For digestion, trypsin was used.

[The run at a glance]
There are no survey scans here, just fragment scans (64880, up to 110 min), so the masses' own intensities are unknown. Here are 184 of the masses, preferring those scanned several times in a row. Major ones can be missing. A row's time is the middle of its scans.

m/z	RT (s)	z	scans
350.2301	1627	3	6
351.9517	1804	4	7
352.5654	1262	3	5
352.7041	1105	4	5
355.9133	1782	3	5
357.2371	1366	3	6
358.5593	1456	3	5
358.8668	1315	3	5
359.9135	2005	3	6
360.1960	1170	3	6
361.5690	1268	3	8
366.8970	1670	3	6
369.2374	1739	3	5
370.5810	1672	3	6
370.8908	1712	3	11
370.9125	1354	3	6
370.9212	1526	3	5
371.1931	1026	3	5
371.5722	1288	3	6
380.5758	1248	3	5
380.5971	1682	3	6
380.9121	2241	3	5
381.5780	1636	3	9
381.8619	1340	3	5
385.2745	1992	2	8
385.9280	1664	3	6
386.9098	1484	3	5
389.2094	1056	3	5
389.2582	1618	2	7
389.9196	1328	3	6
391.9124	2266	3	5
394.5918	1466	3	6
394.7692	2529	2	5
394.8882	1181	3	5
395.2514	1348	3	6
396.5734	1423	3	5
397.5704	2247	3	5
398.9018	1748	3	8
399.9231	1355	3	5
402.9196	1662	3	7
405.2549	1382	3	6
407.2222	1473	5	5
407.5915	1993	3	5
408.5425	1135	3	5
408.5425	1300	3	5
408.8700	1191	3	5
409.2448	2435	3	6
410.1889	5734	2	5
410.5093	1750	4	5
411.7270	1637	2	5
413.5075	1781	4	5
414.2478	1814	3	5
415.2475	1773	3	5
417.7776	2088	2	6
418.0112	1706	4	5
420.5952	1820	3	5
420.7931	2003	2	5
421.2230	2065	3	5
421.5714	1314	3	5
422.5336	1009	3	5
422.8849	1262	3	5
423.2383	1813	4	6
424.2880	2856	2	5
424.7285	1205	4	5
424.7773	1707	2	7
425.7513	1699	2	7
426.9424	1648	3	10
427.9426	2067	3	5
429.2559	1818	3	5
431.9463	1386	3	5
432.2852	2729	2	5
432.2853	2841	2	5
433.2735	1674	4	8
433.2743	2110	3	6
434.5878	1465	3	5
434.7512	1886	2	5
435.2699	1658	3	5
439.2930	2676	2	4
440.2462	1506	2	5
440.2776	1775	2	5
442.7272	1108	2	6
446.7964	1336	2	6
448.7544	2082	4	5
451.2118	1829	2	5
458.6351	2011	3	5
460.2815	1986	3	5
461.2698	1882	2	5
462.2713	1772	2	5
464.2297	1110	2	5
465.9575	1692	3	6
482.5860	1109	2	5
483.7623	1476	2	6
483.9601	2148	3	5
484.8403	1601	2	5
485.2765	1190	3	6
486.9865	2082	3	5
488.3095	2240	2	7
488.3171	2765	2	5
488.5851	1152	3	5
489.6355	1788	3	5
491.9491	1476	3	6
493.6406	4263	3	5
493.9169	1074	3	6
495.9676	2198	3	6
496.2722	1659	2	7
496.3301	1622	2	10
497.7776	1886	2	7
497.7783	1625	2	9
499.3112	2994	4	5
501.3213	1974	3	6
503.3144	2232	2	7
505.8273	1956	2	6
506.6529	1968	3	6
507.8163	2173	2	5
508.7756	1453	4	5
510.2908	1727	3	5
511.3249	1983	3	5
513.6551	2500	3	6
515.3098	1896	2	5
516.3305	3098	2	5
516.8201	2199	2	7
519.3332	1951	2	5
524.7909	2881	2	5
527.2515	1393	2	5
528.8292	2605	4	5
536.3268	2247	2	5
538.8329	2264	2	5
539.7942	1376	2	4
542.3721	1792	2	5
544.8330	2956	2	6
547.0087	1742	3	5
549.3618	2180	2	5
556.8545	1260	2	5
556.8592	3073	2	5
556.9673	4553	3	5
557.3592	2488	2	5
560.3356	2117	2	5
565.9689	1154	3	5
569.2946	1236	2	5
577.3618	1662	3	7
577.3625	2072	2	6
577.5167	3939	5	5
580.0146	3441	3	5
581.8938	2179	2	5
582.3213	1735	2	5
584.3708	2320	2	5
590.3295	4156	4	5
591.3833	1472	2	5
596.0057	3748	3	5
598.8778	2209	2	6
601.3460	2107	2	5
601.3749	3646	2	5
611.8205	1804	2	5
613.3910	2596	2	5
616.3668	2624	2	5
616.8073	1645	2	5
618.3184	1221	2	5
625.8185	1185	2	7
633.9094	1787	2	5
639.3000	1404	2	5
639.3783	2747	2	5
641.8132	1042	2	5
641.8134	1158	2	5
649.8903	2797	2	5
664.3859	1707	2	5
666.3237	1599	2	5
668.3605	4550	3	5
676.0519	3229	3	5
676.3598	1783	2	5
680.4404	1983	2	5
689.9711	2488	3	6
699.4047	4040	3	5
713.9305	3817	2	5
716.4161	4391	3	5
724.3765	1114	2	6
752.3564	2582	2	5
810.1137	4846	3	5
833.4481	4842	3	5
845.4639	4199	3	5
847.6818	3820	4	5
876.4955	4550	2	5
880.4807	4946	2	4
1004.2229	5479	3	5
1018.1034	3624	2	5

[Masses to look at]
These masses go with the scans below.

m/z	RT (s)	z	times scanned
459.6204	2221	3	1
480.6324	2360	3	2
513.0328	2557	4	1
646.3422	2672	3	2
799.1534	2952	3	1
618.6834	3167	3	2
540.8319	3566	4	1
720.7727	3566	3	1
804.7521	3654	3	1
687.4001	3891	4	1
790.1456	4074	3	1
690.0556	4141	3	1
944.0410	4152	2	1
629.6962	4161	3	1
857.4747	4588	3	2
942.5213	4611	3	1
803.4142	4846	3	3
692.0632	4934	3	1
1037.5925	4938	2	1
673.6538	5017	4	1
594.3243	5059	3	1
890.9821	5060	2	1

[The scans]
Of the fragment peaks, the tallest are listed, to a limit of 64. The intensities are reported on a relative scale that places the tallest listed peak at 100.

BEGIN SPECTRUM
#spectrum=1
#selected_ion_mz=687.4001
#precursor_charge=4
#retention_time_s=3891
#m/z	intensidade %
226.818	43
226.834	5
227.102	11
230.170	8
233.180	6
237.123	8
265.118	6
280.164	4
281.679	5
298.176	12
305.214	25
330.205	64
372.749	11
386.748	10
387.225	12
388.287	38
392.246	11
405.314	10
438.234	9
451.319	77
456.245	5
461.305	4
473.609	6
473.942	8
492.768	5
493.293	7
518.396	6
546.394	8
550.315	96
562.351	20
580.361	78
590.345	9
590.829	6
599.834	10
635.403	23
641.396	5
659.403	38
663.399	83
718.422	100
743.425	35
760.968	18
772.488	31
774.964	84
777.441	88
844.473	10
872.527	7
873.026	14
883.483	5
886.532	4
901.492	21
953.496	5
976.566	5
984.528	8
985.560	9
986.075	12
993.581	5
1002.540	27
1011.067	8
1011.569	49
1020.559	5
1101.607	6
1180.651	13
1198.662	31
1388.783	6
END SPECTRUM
Marked peaks: 451.32 [y1] | 580.36 [y2] | 743.43 [y3] | 844.47 [y4] | 901.49 [y5] | 1002.54 [y6] | 1101.61 [y7] | 1198.66 [y8] | 599.83 [y8^2] | 872.53 [y10^2] | 392.25 [b1] | 493.29 [b2] | 550.32 [b3] | 663.40 [b4] | 777.44 [b5] | 718.42 [b8^2] | 774.96 [b9^2] | 873.03 [b11^2] | 562.35 [y2-18] | 281.68 [y2-18^2] | 883.48 [y5-18] | 984.53 [y6-18] | 492.77 [y6-18^2] | 1180.65 [y8-18] | 590.83 [y8-18^2] | 976.57 [y12-18^2] | 993.58 [b14-18^2] | 635.40 [a4] | 227.10 [internal PE] | 237.12 [internal TY-28] | 265.12 [internal TY] | 280.16 [internal PVT-18] | 298.18 [internal PVT] | 456.25 [internal PVTGT] | 518.40 [internal K[TMTpro]I-28] | 546.39 [internal K[TMTpro]I] | 641.40 [internal PEK[TMTpro]-18] | 659.40 [internal PEK[TMTpro]] | 772.49 [internal PEK[TMTpro]I] | 305.21 [tag ion]
First choice: [TMTpro]-STGINPEK[TMTpro]IPVTGTYEK[TMTpro] [high, 99%]

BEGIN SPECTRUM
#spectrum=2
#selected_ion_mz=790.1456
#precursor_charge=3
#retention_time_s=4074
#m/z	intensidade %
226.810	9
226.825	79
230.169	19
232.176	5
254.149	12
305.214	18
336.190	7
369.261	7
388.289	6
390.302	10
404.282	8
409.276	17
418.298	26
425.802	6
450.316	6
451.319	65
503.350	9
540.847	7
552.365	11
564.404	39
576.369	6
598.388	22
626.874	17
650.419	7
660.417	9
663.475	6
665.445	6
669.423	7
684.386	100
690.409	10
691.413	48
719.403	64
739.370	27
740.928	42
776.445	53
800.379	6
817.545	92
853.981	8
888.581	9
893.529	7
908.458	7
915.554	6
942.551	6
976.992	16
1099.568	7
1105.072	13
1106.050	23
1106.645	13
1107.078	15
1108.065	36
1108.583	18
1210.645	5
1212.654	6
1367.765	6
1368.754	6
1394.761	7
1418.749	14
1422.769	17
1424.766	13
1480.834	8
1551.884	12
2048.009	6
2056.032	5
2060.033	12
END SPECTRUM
Marked peaks: 451.32 [y1] | 564.40 [y2] | 663.48 [y3] | 817.55 [y5] | 409.28 [y5^2] | 888.58 [y6] | 369.26 [b1^2] | 425.80 [b2^2] | 540.85 [b4^2] | 626.87 [b6^2] | 1367.77 [b7] | 684.39 [b7^2] | 740.93 [b8^2] | 1551.88 [b9] | 776.45 [b9^2] | 254.15 [internal PGV] | 305.21 [tag ion]
First choice: [TMTpro]-K[TMTpro]ITQ[Deamidated]GDDLAPGVLK[TMTpro] [fairly high, 95%]

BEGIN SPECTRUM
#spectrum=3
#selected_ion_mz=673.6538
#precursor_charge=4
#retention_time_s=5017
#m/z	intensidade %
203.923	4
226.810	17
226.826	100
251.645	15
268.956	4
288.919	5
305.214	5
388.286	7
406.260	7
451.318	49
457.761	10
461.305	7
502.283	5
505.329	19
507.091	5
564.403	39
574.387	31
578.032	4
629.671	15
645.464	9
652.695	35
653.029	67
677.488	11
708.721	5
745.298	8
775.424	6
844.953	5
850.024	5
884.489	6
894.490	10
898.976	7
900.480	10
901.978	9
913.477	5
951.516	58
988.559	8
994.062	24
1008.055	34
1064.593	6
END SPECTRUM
Marked peaks: 451.32 [y1] | 564.40 [y2] | 677.49 [y3] | 850.02 [y13^2] | 406.26 [b1] | 505.33 [b2] | 894.49 [b5] | 1064.59 [b7] | 844.95 [b12^2] | 951.52 [b15^2] | 1008.06 [b16^2] | 574.39 [a3] | 305.21 [tag ion]
First choice: [TMTpro]-TVPYEVAEIRPQ[Deamidated]VGGIIIK[TMTpro] [fairly high, 90%]

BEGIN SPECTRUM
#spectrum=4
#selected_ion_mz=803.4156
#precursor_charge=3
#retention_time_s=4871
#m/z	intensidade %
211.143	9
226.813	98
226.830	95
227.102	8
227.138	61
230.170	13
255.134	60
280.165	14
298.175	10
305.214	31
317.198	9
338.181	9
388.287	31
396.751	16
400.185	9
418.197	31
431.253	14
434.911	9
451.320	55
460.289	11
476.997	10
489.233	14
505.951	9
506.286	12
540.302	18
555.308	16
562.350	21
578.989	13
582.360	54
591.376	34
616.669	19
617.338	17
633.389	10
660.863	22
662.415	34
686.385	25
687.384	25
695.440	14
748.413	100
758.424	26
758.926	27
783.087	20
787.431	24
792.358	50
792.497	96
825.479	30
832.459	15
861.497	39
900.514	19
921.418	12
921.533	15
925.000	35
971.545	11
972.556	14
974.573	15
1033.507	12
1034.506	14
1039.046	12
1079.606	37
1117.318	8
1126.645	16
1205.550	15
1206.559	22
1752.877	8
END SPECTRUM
Marked peaks: 338.18 [y2] | 792.36 [y6] | 1033.51 [y8] | 1205.55 [y10] | 562.35 [b3] | 633.39 [b4] | 748.41 [b5] | 861.50 [b6] | 974.57 [b7] | 431.25 [b2-18] | 305.21 [tag ion] | 1034.51 [y8 13C] | 1206.56 [y10 13C]
First choice: [TMTpro]-GSLADILTQGN[Deamidated]LQPNNEYR [medium, 75%]; else [TMTpro]-GSLADILTQGNLQ[Deamidated]PNNEYR [very low, 25%]

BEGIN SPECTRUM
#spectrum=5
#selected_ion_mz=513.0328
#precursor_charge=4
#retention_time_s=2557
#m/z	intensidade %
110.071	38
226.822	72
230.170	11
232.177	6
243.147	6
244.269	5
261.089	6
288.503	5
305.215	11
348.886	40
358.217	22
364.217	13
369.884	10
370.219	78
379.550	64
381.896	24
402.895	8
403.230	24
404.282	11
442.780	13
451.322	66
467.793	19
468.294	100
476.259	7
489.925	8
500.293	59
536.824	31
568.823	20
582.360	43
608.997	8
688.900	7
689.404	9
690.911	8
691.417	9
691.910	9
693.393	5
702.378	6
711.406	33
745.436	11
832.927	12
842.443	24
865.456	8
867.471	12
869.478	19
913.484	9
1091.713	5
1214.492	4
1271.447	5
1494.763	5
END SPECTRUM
Marked peaks: 451.32 [y1] | 582.36 [y2] | 711.41 [y3] | 842.44 [y4] | 913.48 [y5] | 442.78 [b2^2] | 500.29 [b3^2] | 568.82 [b4^2] | 379.55 [b4^3] | 403.23 [b5^3] | 489.93 [b7^3] | 693.39 [y3-18] | 110.07 [immonium H] | 305.22 [tag ion]
First choice: [TMTpro]-M[Oxidation]K[TMTpro]DHAMEMK[TMTpro] [high, 99%]

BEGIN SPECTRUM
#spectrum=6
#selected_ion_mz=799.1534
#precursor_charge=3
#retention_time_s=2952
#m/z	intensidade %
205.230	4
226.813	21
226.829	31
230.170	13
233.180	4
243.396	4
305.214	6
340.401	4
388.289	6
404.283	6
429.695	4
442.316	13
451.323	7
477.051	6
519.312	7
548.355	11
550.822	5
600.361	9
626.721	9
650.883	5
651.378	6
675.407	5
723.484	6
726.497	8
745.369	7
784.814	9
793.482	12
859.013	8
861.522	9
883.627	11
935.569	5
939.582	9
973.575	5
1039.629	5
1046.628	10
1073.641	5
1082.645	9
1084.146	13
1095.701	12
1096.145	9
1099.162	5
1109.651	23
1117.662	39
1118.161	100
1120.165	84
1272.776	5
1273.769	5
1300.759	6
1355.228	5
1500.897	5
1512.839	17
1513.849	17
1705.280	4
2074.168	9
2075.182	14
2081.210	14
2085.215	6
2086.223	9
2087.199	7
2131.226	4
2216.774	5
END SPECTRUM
Marked peaks: 451.32 [y1] | 883.63 [y2] | 442.32 [y2^2] | 1095.70 [y4] | 548.36 [y4^2] | 404.28 [b1] | 519.31 [b2] | 675.41 [b3] | 550.82 [b7^2] | 600.36 [b8^2] | 1300.76 [b9] | 650.88 [b9^2] | 1512.84 [b11] | 1082.65 [b7-18] | 793.48 [parent-17^3] | 305.21 [tag ion] | 1513.85 [b11 13C]
First choice: [TMTpro]-VDRPQVTVTPDK[TMTpro]K[TMTpro] [high, 99%]

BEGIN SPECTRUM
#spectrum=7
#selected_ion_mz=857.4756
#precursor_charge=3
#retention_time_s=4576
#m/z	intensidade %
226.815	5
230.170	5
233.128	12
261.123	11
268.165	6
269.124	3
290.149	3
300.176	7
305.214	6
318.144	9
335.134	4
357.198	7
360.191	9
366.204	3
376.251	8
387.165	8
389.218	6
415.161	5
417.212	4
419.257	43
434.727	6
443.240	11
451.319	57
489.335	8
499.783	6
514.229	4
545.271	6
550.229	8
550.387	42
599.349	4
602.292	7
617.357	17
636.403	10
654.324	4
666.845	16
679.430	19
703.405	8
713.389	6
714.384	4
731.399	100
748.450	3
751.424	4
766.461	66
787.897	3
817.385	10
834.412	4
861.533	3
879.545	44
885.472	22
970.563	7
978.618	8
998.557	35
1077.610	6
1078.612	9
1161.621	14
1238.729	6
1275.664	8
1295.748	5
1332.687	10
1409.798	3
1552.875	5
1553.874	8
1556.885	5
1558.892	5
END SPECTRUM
Marked peaks: 451.32 [y1] | 550.39 [y2] | 679.43 [y3] | 766.46 [y4] | 879.55 [y5] | 978.62 [y6] | 1238.73 [y8] | 1295.75 [y9] | 1409.80 [y10] | 419.26 [b1] | 617.36 [b3] | 731.40 [b4] | 885.47 [b6] | 998.56 [b7] | 1161.62 [b8] | 1275.66 [b9] | 1332.69 [b10] | 748.45 [y4-18] | 861.53 [y5-18] | 599.35 [b3-18] | 713.39 [b4-18] | 703.41 [a4] | 970.56 [a7] | 233.13 [internal PY-28] | 261.12 [internal PY] | 268.17 [internal PGL] | 269.12 [internal NPG] | 318.14 [internal GPY] | 335.13 [internal YNG] | 360.19 [internal PYV] | 417.21 [internal GPYV] | 545.27 [internal PGLYN] | 602.29 [internal PGLYNG] | 305.21 [tag ion]
First choice: [TMTpro]-NPTNPGLYNGPYVISEVK[TMTpro] [high, 98%]

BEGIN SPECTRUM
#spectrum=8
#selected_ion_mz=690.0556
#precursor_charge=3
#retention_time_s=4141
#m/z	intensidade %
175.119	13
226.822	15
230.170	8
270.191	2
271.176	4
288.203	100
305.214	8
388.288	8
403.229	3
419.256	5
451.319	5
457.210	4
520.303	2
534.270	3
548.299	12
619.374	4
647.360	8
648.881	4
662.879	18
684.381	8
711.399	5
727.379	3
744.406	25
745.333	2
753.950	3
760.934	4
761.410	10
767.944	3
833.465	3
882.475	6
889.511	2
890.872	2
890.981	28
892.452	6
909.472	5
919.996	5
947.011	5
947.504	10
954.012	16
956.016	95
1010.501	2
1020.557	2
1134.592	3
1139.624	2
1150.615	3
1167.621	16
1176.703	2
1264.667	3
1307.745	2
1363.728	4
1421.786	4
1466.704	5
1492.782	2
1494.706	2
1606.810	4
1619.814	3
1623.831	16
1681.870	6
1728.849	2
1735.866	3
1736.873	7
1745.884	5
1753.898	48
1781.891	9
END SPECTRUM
Marked peaks: 175.12 [y1] | 288.20 [y2] | 403.23 [y3] | 534.27 [y4] | 744.41 [y6] | 1176.70 [y7] | 1307.75 [y8] | 760.93 [y10^2] | 419.26 [b1] | 548.30 [b2] | 647.36 [b3] | 761.41 [b4] | 892.45 [b5] | 662.88 [b6^2] | 711.40 [b7^2] | 767.94 [b8^2] | 833.47 [b9^2] | 890.98 [b10^2] | 270.19 [y2-18] | 271.18 [y2-17] | 727.38 [y6-17] | 882.48 [b10-17^2] | 520.30 [a2] | 619.37 [a3] | 684.38 [parent-17^3] | 457.21 [internal PIMD] | 305.21 [tag ion]
First choice: [TMTpro]-NEVNMK[TMTpro]PIMDLR [high, 99%]

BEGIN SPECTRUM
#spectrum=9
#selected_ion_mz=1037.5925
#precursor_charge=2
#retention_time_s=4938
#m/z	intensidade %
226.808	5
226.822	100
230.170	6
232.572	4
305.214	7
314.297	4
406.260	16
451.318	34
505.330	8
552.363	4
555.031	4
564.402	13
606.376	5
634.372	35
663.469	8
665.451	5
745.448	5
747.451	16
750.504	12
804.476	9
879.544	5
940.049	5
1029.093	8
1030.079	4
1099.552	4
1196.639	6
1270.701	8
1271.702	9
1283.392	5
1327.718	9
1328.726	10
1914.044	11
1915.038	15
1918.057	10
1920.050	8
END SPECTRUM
Marked peaks: 451.32 [y1] | 564.40 [y2] | 663.47 [y3] | 750.50 [y4] | 879.54 [y5] | 1270.70 [y8] | 1327.72 [y9] | 406.26 [b1] | 505.33 [b2] | 634.37 [b3] | 747.45 [b4] | 804.48 [b5] | 606.38 [a3] | 305.21 [tag ion] | 1271.70 [y8 13C] | 1328.73 [y9 13C]
First choice: [TMTpro]-TVEIGPMYESVLK[TMTpro] [high, 99%]

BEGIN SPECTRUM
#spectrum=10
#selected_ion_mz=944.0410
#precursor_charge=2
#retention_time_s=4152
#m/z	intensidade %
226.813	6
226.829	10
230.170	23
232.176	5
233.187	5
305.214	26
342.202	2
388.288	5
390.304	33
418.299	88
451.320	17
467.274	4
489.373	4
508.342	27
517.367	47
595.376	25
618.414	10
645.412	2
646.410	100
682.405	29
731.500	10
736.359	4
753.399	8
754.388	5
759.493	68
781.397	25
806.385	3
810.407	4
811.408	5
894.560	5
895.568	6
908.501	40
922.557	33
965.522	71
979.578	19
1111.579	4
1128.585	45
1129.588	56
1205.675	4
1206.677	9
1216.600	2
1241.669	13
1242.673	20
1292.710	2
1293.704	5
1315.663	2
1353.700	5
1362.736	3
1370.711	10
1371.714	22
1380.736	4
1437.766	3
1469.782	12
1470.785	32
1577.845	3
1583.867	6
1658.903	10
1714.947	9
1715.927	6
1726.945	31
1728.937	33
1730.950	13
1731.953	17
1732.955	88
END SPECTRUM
Marked peaks: 451.32 [y1] | 508.34 [y2] | 595.38 [y3] | 682.41 [y4] | 908.50 [y6] | 965.52 [y7] | 1128.59 [y8] | 1241.67 [y9] | 1370.71 [y10] | 1469.78 [y11] | 418.30 [b1] | 517.37 [b2] | 646.41 [b3] | 759.49 [b4] | 922.56 [b5] | 979.58 [b6] | 1205.68 [b8] | 1292.71 [b9] | 390.30 [a1] | 489.37 [a2] | 618.41 [a3] | 731.50 [a4] | 894.56 [a5] | 342.20 [internal VEI] | 305.21 [tag ion] | 1129.59 [y8 13C] | 1242.67 [y9 13C]
First choice: [TMTpro]-IVEIYGPESSGK[TMTpro] [high, 99%]

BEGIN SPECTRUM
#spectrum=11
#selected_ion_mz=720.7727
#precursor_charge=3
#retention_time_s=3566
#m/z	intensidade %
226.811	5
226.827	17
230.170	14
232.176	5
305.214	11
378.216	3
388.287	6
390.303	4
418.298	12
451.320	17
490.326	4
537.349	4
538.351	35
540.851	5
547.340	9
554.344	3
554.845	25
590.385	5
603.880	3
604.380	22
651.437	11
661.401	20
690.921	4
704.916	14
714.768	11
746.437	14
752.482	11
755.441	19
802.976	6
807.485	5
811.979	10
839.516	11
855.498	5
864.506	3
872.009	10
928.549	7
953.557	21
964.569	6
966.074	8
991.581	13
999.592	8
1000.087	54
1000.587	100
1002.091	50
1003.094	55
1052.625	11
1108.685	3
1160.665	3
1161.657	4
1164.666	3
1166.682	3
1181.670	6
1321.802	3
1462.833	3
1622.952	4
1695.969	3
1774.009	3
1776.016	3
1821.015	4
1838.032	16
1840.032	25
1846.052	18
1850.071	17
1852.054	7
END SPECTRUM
Marked peaks: 451.32 [y1] | 538.35 [y2] | 651.44 [y3] | 752.48 [y4] | 839.52 [y5] | 953.56 [y6] | 1052.63 [y7] | 1181.67 [y8] | 807.49 [y9^2] | 872.01 [y10^2] | 418.30 [b1] | 547.34 [b2] | 490.33 [b3^2] | 1108.69 [b4] | 554.85 [b4^2] | 604.38 [b5^2] | 1321.80 [b6] | 661.40 [b6^2] | 704.92 [b7^2] | 755.44 [b8^2] | 1622.95 [b9] | 811.98 [b9^2] | 855.50 [b10^2] | 746.44 [b8-18^2] | 802.98 [b9-18^2] | 390.30 [a1] | 714.77 [parent-18^3] | 305.21 [tag ion]
First choice: [TMTpro]-LEK[TMTpro]EVNSTISK[TMTpro] [high, 99%]

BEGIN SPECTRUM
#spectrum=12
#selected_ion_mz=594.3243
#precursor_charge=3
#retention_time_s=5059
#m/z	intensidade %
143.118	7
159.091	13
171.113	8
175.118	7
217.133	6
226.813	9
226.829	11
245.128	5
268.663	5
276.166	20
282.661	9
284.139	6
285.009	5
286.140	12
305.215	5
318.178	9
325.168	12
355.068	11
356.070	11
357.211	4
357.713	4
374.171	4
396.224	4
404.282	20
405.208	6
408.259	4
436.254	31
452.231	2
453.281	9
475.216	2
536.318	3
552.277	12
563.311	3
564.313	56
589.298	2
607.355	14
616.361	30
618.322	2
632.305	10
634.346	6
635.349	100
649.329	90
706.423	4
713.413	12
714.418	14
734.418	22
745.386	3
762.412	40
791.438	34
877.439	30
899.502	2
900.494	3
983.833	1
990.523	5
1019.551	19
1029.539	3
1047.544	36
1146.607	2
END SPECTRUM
Marked peaks: 175.12 [y1] | 276.17 [y2] | 405.21 [y3] | 552.28 [y4] | 649.33 [y5] | 325.17 [y5^2] | 762.41 [y6] | 877.44 [y7] | 990.52 [y8] | 1047.54 [y9] | 1146.61 [y10] | 436.25 [b1] | 564.31 [b2] | 635.35 [b3] | 734.42 [b4] | 791.44 [b5] | 1019.55 [b7] | 632.31 [y5-17] | 745.39 [y6-17] | 1029.54 [y9-18] | 618.32 [b3-17] | 408.26 [a1] | 536.32 [a2] | 607.36 [a3] | 706.42 [a4] | 143.12 [internal AV-28] | 171.11 [internal AV] | 217.13 [internal PF-28] | 245.13 [internal PF] | 286.14 [internal GLD] | 374.17 [internal PFQ[Deamidated]] | 475.22 [internal PFQ[Deamidated]T] | 305.22 [tag ion]
First choice: [TMTpro]-MQAVGLDLPFQ[Deamidated]TR [high, 99%]

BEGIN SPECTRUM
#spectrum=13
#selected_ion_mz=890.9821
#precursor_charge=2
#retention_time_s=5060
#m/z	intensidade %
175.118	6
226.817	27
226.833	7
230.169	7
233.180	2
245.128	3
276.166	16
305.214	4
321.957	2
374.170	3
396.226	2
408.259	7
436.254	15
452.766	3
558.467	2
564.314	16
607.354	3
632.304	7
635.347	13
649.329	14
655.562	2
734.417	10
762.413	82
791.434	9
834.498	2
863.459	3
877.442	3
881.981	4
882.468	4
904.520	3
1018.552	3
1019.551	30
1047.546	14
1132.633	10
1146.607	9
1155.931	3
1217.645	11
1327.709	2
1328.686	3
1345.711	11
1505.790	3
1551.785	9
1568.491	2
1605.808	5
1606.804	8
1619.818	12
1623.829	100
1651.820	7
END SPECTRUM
Same neutral mass as scan 12, in a different charge state and at about the same time. Shared peaks include scan 12's b7, y1, y2, y5, y6, y7, y9 and y10.
Marked peaks: 175.12 [y1] | 276.17 [y2] | 649.33 [y5] | 762.41 [y6] | 877.44 [y7] | 1047.55 [y9] | 1146.61 [y10] | 1217.65 [y11] | 1345.71 [y12] | 436.25 [b1] | 564.31 [b2] | 635.35 [b3] | 734.42 [b4] | 791.43 [b5] | 904.52 [b6] | 1019.55 [b7] | 1132.63 [b8] | 1505.79 [b11] | 632.30 [y5-17] | 1327.71 [y12-18] | 1328.69 [y12-17] | 408.26 [a1] | 607.35 [a3] | 881.98 [parent-18^2] | 882.47 [parent-17^2] | 245.13 [internal PF] | 374.17 [internal PFQ[Deamidated]] | 305.21 [tag ion]
First choice: [TMTpro]-MQAVGLDLPFQ[Deamidated]TR [high, 98%]

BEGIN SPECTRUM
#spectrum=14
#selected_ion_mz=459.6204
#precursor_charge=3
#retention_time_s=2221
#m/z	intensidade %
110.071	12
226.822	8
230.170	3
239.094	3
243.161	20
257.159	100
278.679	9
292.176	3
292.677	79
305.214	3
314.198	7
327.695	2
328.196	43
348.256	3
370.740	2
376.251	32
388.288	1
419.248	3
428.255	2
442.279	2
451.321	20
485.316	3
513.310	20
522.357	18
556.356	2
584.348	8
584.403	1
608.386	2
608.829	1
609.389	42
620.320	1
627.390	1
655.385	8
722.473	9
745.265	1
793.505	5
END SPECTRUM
Marked peaks: 451.32 [y1] | 522.36 [y2] | 609.39 [y3] | 722.47 [y4] | 793.51 [y5] | 376.25 [b1] | 513.31 [b2] | 257.16 [b2^2] | 584.35 [b3] | 292.68 [b3^2] | 655.39 [b4] | 328.20 [b4^2] | 428.26 [b6^2] | 419.25 [b6-18^2] | 348.26 [a1] | 485.32 [a2] | 556.36 [a3] | 627.39 [a4] | 110.07 [immonium H] | 305.21 [tag ion]
First choice: [TMTpro]-AHAAISAK[TMTpro] [high, 99%]

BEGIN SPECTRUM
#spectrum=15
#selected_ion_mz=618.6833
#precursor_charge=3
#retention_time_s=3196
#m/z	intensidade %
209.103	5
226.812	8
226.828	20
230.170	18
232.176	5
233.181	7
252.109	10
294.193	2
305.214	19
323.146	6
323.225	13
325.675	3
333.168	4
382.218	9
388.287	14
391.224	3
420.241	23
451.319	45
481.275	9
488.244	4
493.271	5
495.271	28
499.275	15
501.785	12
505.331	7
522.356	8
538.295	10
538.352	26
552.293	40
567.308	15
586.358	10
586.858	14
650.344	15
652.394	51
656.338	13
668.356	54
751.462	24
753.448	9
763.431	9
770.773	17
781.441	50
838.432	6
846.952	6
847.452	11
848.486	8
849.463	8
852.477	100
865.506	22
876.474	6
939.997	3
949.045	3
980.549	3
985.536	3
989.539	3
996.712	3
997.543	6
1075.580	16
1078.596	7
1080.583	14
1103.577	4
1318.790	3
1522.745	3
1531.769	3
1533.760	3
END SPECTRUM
Marked peaks: 451.32 [y1] | 538.35 [y2] | 652.39 [y3] | 751.46 [y4] | 865.51 [y5] | 501.79 [y6^2] | 420.24 [b1] | 567.31 [b2] | 668.36 [b3] | 781.44 [b4] | 852.48 [b5] | 989.54 [b6] | 495.27 [b6^2] | 1103.58 [b7] | 552.29 [b7^2] | 848.49 [y5-17] | 985.54 [y6-17] | 493.27 [y6-17^2] | 650.34 [b3-18] | 763.43 [b4-18] | 753.45 [a4] | 1075.58 [a7] | 209.10 [internal AH] | 252.11 [internal HN] | 323.15 [internal AHN] | 305.21 [tag ion]
First choice: [TMTpro]-DFTIAHNVNSK[TMTpro] [high, 99%]

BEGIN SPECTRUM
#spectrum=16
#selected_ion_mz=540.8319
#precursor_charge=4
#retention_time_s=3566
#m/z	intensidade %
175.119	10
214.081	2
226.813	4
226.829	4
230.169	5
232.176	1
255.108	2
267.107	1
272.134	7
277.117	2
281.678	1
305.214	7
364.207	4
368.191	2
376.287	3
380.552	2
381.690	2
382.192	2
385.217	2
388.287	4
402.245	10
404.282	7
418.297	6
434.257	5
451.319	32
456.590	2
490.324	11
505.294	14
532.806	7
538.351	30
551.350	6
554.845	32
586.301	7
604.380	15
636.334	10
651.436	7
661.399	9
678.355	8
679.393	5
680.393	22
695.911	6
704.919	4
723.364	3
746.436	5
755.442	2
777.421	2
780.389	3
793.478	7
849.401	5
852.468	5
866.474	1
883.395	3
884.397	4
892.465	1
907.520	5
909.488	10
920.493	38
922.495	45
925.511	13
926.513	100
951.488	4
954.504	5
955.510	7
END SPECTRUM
The same neutral mass as scan 11, at another charge and at about the same time. The peaks in common include that scan's b4^2, b5^2, b6^2, b7^2, b8^2, y1, y2 and y3.
Marked peaks: 451.32 [y1] | 538.35 [y2] | 651.44 [y3] | 418.30 [b1] | 490.32 [b3^2] | 554.85 [b4^2] | 604.38 [b5^2] | 661.40 [b6^2] | 704.92 [b7^2] | 755.44 [b8^2] | 695.91 [b7-18^2] | 746.44 [b8-18^2] | 305.21 [tag ion]
First choice: [TMTpro]-LEK[TMTpro]EVNSTISK[TMTpro] [high, 99%]

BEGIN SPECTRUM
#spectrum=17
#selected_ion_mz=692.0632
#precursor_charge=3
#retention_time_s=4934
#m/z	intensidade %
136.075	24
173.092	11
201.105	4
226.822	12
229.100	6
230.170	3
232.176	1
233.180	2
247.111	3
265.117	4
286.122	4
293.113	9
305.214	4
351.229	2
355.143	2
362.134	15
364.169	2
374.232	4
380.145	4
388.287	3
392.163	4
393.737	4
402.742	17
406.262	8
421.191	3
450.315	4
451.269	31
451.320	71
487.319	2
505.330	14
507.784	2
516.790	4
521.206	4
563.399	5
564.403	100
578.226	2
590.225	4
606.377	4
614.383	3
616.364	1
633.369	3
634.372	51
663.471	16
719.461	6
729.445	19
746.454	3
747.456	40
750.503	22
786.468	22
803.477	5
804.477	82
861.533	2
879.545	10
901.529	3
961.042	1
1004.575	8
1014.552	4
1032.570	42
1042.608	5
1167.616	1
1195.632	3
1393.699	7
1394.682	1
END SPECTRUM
Same neutral mass as scan 9, at another charge and at about the same time. Shared peaks include that scan's b3, b4, b5, y1, y2, y3, y4 and y5.
Marked peaks: 451.32 [y1] | 564.40 [y2] | 663.47 [y3] | 750.50 [y4] | 879.55 [y5] | 1042.61 [y6] | 406.26 [b1] | 505.33 [b2] | 634.37 [b3] | 747.46 [b4] | 804.48 [b5] | 901.53 [b6] | 1032.57 [b7] | 1195.63 [b8] | 861.53 [y5-18] | 487.32 [b2-18] | 616.36 [b3-18] | 729.45 [b4-18] | 786.47 [b5-18] | 1014.55 [b7-18] | 1393.70 [b10-18] | 606.38 [a3] | 719.46 [a4] | 1004.58 [a7] | 201.11 [internal PM-28] | 229.10 [internal PM] | 265.12 [internal YE-28] | 286.12 [internal GPM] | 293.11 [internal YE] | 362.13 [internal YES-18] | 380.15 [internal YES] | 392.16 [internal PMY] | 521.21 [internal PMYE] | 136.08 [immonium Y] | 305.21 [tag ion]
First choice: [TMTpro]-TVEIGPMYESVLK[TMTpro] [high, 99%]

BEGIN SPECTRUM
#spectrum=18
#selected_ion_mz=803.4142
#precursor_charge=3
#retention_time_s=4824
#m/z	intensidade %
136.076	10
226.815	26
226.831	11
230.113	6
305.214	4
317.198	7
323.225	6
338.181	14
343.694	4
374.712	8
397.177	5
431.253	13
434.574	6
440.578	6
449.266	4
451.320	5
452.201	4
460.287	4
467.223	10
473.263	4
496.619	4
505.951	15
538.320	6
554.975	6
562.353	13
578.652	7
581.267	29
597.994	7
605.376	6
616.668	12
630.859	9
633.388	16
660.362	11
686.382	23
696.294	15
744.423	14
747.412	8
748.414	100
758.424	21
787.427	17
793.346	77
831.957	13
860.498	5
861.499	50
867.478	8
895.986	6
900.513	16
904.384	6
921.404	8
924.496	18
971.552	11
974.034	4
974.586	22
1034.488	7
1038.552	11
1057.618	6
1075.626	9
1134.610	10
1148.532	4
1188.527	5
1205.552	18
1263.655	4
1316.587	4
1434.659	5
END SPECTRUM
Marked peaks: 338.18 [y2] | 467.22 [y3] | 581.27 [y4] | 696.29 [y5] | 793.35 [y6] | 397.18 [y6^2] | 921.40 [y7] | 1034.49 [y8] | 1148.53 [y9] | 1205.55 [y10] | 1434.66 [y12] | 449.27 [b2] | 562.35 [b3] | 633.39 [b4] | 748.41 [b5] | 861.50 [b6] | 974.59 [b7] | 1075.63 [b8] | 904.38 [y7-17] | 452.20 [y7-18^2] | 1188.53 [y10-17] | 1316.59 [y11-17] | 431.25 [b2-18] | 1057.62 [b8-18] | 230.11 [internal TQ] | 136.08 [immonium Y] | 305.21 [tag ion]
First choice: [TMTpro]-GSLADILTQGNLQPN[Deamidated]NEYR [fairly high, 95%]

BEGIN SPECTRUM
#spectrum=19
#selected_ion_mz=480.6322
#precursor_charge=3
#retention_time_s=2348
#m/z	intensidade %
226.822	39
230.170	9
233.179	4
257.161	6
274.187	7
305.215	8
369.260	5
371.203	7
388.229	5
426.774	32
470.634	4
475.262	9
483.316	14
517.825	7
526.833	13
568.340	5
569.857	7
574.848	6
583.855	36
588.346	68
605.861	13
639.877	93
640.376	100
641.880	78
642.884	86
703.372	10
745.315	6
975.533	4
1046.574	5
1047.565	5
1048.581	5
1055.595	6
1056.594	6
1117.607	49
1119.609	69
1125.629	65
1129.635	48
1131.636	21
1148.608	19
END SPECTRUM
Marked peaks: 274.19 [y2] | 388.23 [y3] | 475.26 [y4] | 588.35 [y5] | 703.37 [y6] | 369.26 [b1^2] | 426.77 [b2^2] | 483.32 [b3^2] | 526.83 [b4^2] | 583.86 [b5^2] | 257.16 [y2-17] | 371.20 [y3-17] | 517.83 [b4-18^2] | 574.85 [b5-18^2] | 305.22 [tag ion]
First choice: [TMTpro]-K[TMTpro]DISNVR [high, 99%]

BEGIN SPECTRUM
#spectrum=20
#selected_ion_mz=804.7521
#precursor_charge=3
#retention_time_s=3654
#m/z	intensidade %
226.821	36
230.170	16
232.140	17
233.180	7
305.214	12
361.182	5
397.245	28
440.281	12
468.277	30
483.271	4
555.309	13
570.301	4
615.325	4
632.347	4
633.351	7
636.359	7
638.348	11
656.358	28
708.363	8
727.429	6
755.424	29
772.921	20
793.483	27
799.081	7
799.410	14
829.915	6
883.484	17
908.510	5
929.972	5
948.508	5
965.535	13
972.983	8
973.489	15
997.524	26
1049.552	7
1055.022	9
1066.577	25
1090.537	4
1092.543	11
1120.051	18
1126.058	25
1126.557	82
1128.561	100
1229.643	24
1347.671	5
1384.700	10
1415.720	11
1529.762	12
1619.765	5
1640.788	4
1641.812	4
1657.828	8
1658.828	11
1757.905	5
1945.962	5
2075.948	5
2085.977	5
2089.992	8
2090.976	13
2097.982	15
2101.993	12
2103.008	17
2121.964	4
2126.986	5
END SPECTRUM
Marked peaks: 232.14 [y2] | 361.18 [y3] | 793.48 [y4] | 397.25 [y4^2] | 908.51 [y5] | 965.54 [y6] | 483.27 [y6^2] | 1066.58 [y7] | 1229.64 [y8] | 615.33 [y8^2] | 1415.72 [y9] | 708.36 [y9^2] | 1529.76 [y10] | 1657.83 [y11] | 972.98 [y14^2] | 468.28 [b1] | 555.31 [b2] | 656.36 [b3] | 755.42 [b4] | 883.48 [b5] | 997.52 [b6] | 1619.77 [b11] | 948.51 [y6-17] | 1049.55 [y7-17] | 1640.79 [y11-17] | 638.35 [b3-18] | 440.28 [a1] | 727.43 [a4] | 799.08 [parent-17^3] | 305.21 [tag ion] | 799.41 [parent-17^3 13C] | 973.49 [y14^2 13C] | 1658.83 [y11 13C]
First choice: [TMTpro]-YSTVQNWYTGDK[TMTpro]EGR [high, 99%]

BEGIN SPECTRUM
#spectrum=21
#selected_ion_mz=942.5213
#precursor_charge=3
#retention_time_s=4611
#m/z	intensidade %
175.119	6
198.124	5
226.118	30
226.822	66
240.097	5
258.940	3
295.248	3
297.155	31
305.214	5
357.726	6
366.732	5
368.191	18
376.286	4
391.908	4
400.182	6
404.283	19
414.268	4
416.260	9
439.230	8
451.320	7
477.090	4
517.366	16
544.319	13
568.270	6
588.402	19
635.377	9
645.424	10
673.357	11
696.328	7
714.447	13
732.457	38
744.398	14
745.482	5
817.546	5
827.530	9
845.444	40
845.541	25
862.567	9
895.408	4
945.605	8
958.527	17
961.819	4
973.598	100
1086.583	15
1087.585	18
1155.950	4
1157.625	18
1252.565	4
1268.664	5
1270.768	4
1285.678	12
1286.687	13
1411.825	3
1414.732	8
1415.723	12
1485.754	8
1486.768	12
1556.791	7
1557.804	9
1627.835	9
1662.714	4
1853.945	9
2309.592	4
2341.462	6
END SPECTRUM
Marked peaks: 175.12 [y1] | 416.26 [y3] | 544.32 [y4] | 673.36 [y5] | 744.40 [y6] | 845.44 [y7] | 958.53 [y8] | 1086.58 [y9] | 1157.63 [y10] | 1285.68 [y11] | 1414.73 [y12] | 1485.75 [y13] | 1556.79 [y14] | 1627.84 [y15] | 404.28 [b1] | 517.37 [b2] | 588.40 [b3] | 645.42 [b4] | 732.46 [b5] | 845.54 [b6] | 973.60 [b7] | 1411.83 [b12] | 1268.66 [y11-17] | 714.45 [b5-18] | 827.53 [b6-18] | 376.29 [a1] | 817.55 [a6] | 945.61 [a7] | 198.12 [internal QP-28] | 226.12 [internal QP] | 297.16 [internal PQA] | 368.19 [internal PQAA] | 400.18 [internal AAEQ] | 439.23 [internal PQAAA] | 568.27 [internal PQAAAE] | 305.21 [tag ion] | 1087.59 [y9 13C] | 1286.69 [y11 13C] | 1415.72 [y12 13C] | 1486.77 [y13 13C] | 1557.80 [y14 13C]
First choice: [TMTpro]-VLAGSLQPQAAAEQAQITAEQQIR [high, 99%]

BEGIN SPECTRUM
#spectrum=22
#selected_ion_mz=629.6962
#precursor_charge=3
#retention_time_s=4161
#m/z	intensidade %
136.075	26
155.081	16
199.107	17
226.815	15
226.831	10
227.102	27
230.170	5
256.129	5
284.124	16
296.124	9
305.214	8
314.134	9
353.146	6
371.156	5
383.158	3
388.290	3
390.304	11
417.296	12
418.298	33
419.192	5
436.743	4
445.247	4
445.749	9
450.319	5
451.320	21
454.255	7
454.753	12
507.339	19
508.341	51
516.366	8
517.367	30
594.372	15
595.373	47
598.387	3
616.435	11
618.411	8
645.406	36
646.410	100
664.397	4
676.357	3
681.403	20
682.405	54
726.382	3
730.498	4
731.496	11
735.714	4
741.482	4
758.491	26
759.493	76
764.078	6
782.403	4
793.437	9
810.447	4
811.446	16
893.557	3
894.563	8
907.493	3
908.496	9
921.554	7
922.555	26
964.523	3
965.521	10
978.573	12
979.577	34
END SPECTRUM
Same neutral mass as scan 10, in a different charge state and at about the same time. The peaks in common include that scan's b5, b6, y1, y2, y3, y4, y6 and y7.
Marked peaks: 451.32 [y1] | 508.34 [y2] | 595.37 [y3] | 682.41 [y4] | 811.45 [y5] | 908.50 [y6] | 454.75 [y6^2] | 965.52 [y7] | 418.30 [b1] | 517.37 [b2] | 646.41 [b3] | 759.49 [b4] | 922.56 [b5] | 979.58 [b6] | 664.40 [y4-18] | 793.44 [y5-18] | 445.75 [y6-18^2] | 726.38 [y11-18^2] | 741.48 [b4-18] | 390.30 [a1] | 618.41 [a3] | 731.50 [a4] | 894.56 [a5] | 155.08 [internal GP] | 199.11 [internal PE-28] | 227.10 [internal PE] | 284.12 [internal GPE] | 296.12 [internal PES-18] | 314.13 [internal PES] | 371.16 [internal GPES] | 136.08 [immonium Y] | 305.21 [tag ion]
First choice: [TMTpro]-IVEIYGPESSGK[TMTpro] [high, 99%]

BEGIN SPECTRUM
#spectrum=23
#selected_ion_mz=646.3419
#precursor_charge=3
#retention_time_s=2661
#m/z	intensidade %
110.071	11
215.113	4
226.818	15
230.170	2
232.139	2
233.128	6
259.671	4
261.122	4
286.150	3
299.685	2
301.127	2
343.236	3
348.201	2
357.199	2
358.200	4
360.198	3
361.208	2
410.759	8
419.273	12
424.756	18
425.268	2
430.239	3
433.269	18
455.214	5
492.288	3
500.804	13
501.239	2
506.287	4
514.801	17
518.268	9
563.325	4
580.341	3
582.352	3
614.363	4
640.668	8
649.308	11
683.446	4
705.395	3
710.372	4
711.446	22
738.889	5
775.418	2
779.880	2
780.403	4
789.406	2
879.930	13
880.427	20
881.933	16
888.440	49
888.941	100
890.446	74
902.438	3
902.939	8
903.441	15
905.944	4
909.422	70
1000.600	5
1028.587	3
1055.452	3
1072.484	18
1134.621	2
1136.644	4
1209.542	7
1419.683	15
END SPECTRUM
Marked peaks: 232.14 [y2] | 360.20 [y4] | 518.27 [y6] | 649.31 [y7] | 909.42 [y9] | 455.21 [y9^2] | 1072.48 [y10] | 1209.54 [y11] | 1419.68 [y13] | 259.67 [b2^2] | 433.27 [b5^2] | 1028.59 [b6] | 514.80 [b6^2] | 563.33 [b7^2] | 710.37 [b9^2] | 738.89 [b10^2] | 789.41 [b11^2] | 215.11 [y2-17] | 286.15 [y3-17] | 501.24 [y6-17] | 1055.45 [y10-17] | 779.88 [y14-17^2] | 299.69 [b3-17^2] | 711.45 [b4-17] | 424.76 [b5-17^2] | 506.29 [b6-17^2] | 780.40 [b11-18^2] | 1000.60 [a6] | 640.67 [parent-17^3] | 233.13 [internal YP-28] | 261.12 [internal YP] | 301.13 [internal HY] | 348.20 [internal PLH] | 110.07 [immonium H]
First choice: [TMTpro]-GRPLHYPYMGTGAGR [high, 99%]

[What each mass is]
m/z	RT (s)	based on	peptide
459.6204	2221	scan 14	[TMTpro]-AHAAISAK[TMTpro]
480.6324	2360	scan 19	[TMTpro]-K[TMTpro]DISNVR
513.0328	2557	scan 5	[TMTpro]-M[Oxidation]K[TMTpro]DHAMEMK[TMTpro]
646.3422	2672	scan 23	[TMTpro]-GRPLHYPYMGTGAGR
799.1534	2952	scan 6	[TMTpro]-VDRPQVTVTPDK[TMTpro]K[TMTpro]
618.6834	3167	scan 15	[TMTpro]-DFTIAHNVNSK[TMTpro]
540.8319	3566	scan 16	[TMTpro]-LEK[TMTpro]EVNSTISK[TMTpro]
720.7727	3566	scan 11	[TMTpro]-LEK[TMTpro]EVNSTISK[TMTpro]
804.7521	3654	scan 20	[TMTpro]-YSTVQNWYTGDK[TMTpro]EGR
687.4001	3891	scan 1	[TMTpro]-STGINPEK[TMTpro]IPVTGTYEK[TMTpro]
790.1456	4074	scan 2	[TMTpro]-K[TMTpro]ITQ[Deamidated]GDDLAPGVLK[TMTpro]
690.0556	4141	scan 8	[TMTpro]-NEVNMK[TMTpro]PIMDLR
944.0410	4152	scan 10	[TMTpro]-IVEIYGPESSGK[TMTpro]
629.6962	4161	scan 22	[TMTpro]-IVEIYGPESSGK[TMTpro]
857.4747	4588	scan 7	[TMTpro]-NPTNPGLYNGPYVISEVK[TMTpro]
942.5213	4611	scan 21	[TMTpro]-VLAGSLQPQAAAEQAQITAEQQIR
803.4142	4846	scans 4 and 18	[TMTpro]-GSLADILTQGNLQPN[Deamidated]NEYR
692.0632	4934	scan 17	[TMTpro]-TVEIGPMYESVLK[TMTpro]
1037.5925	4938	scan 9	[TMTpro]-TVEIGPMYESVLK[TMTpro]
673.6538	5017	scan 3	[TMTpro]-TVPYEVAEIRPQ[Deamidated]VGGIIIK[TMTpro]
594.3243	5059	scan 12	[TMTpro]-MQAVGLDLPFQ[Deamidated]TR
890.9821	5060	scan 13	[TMTpro]-MQAVGLDLPFQ[Deamidated]TR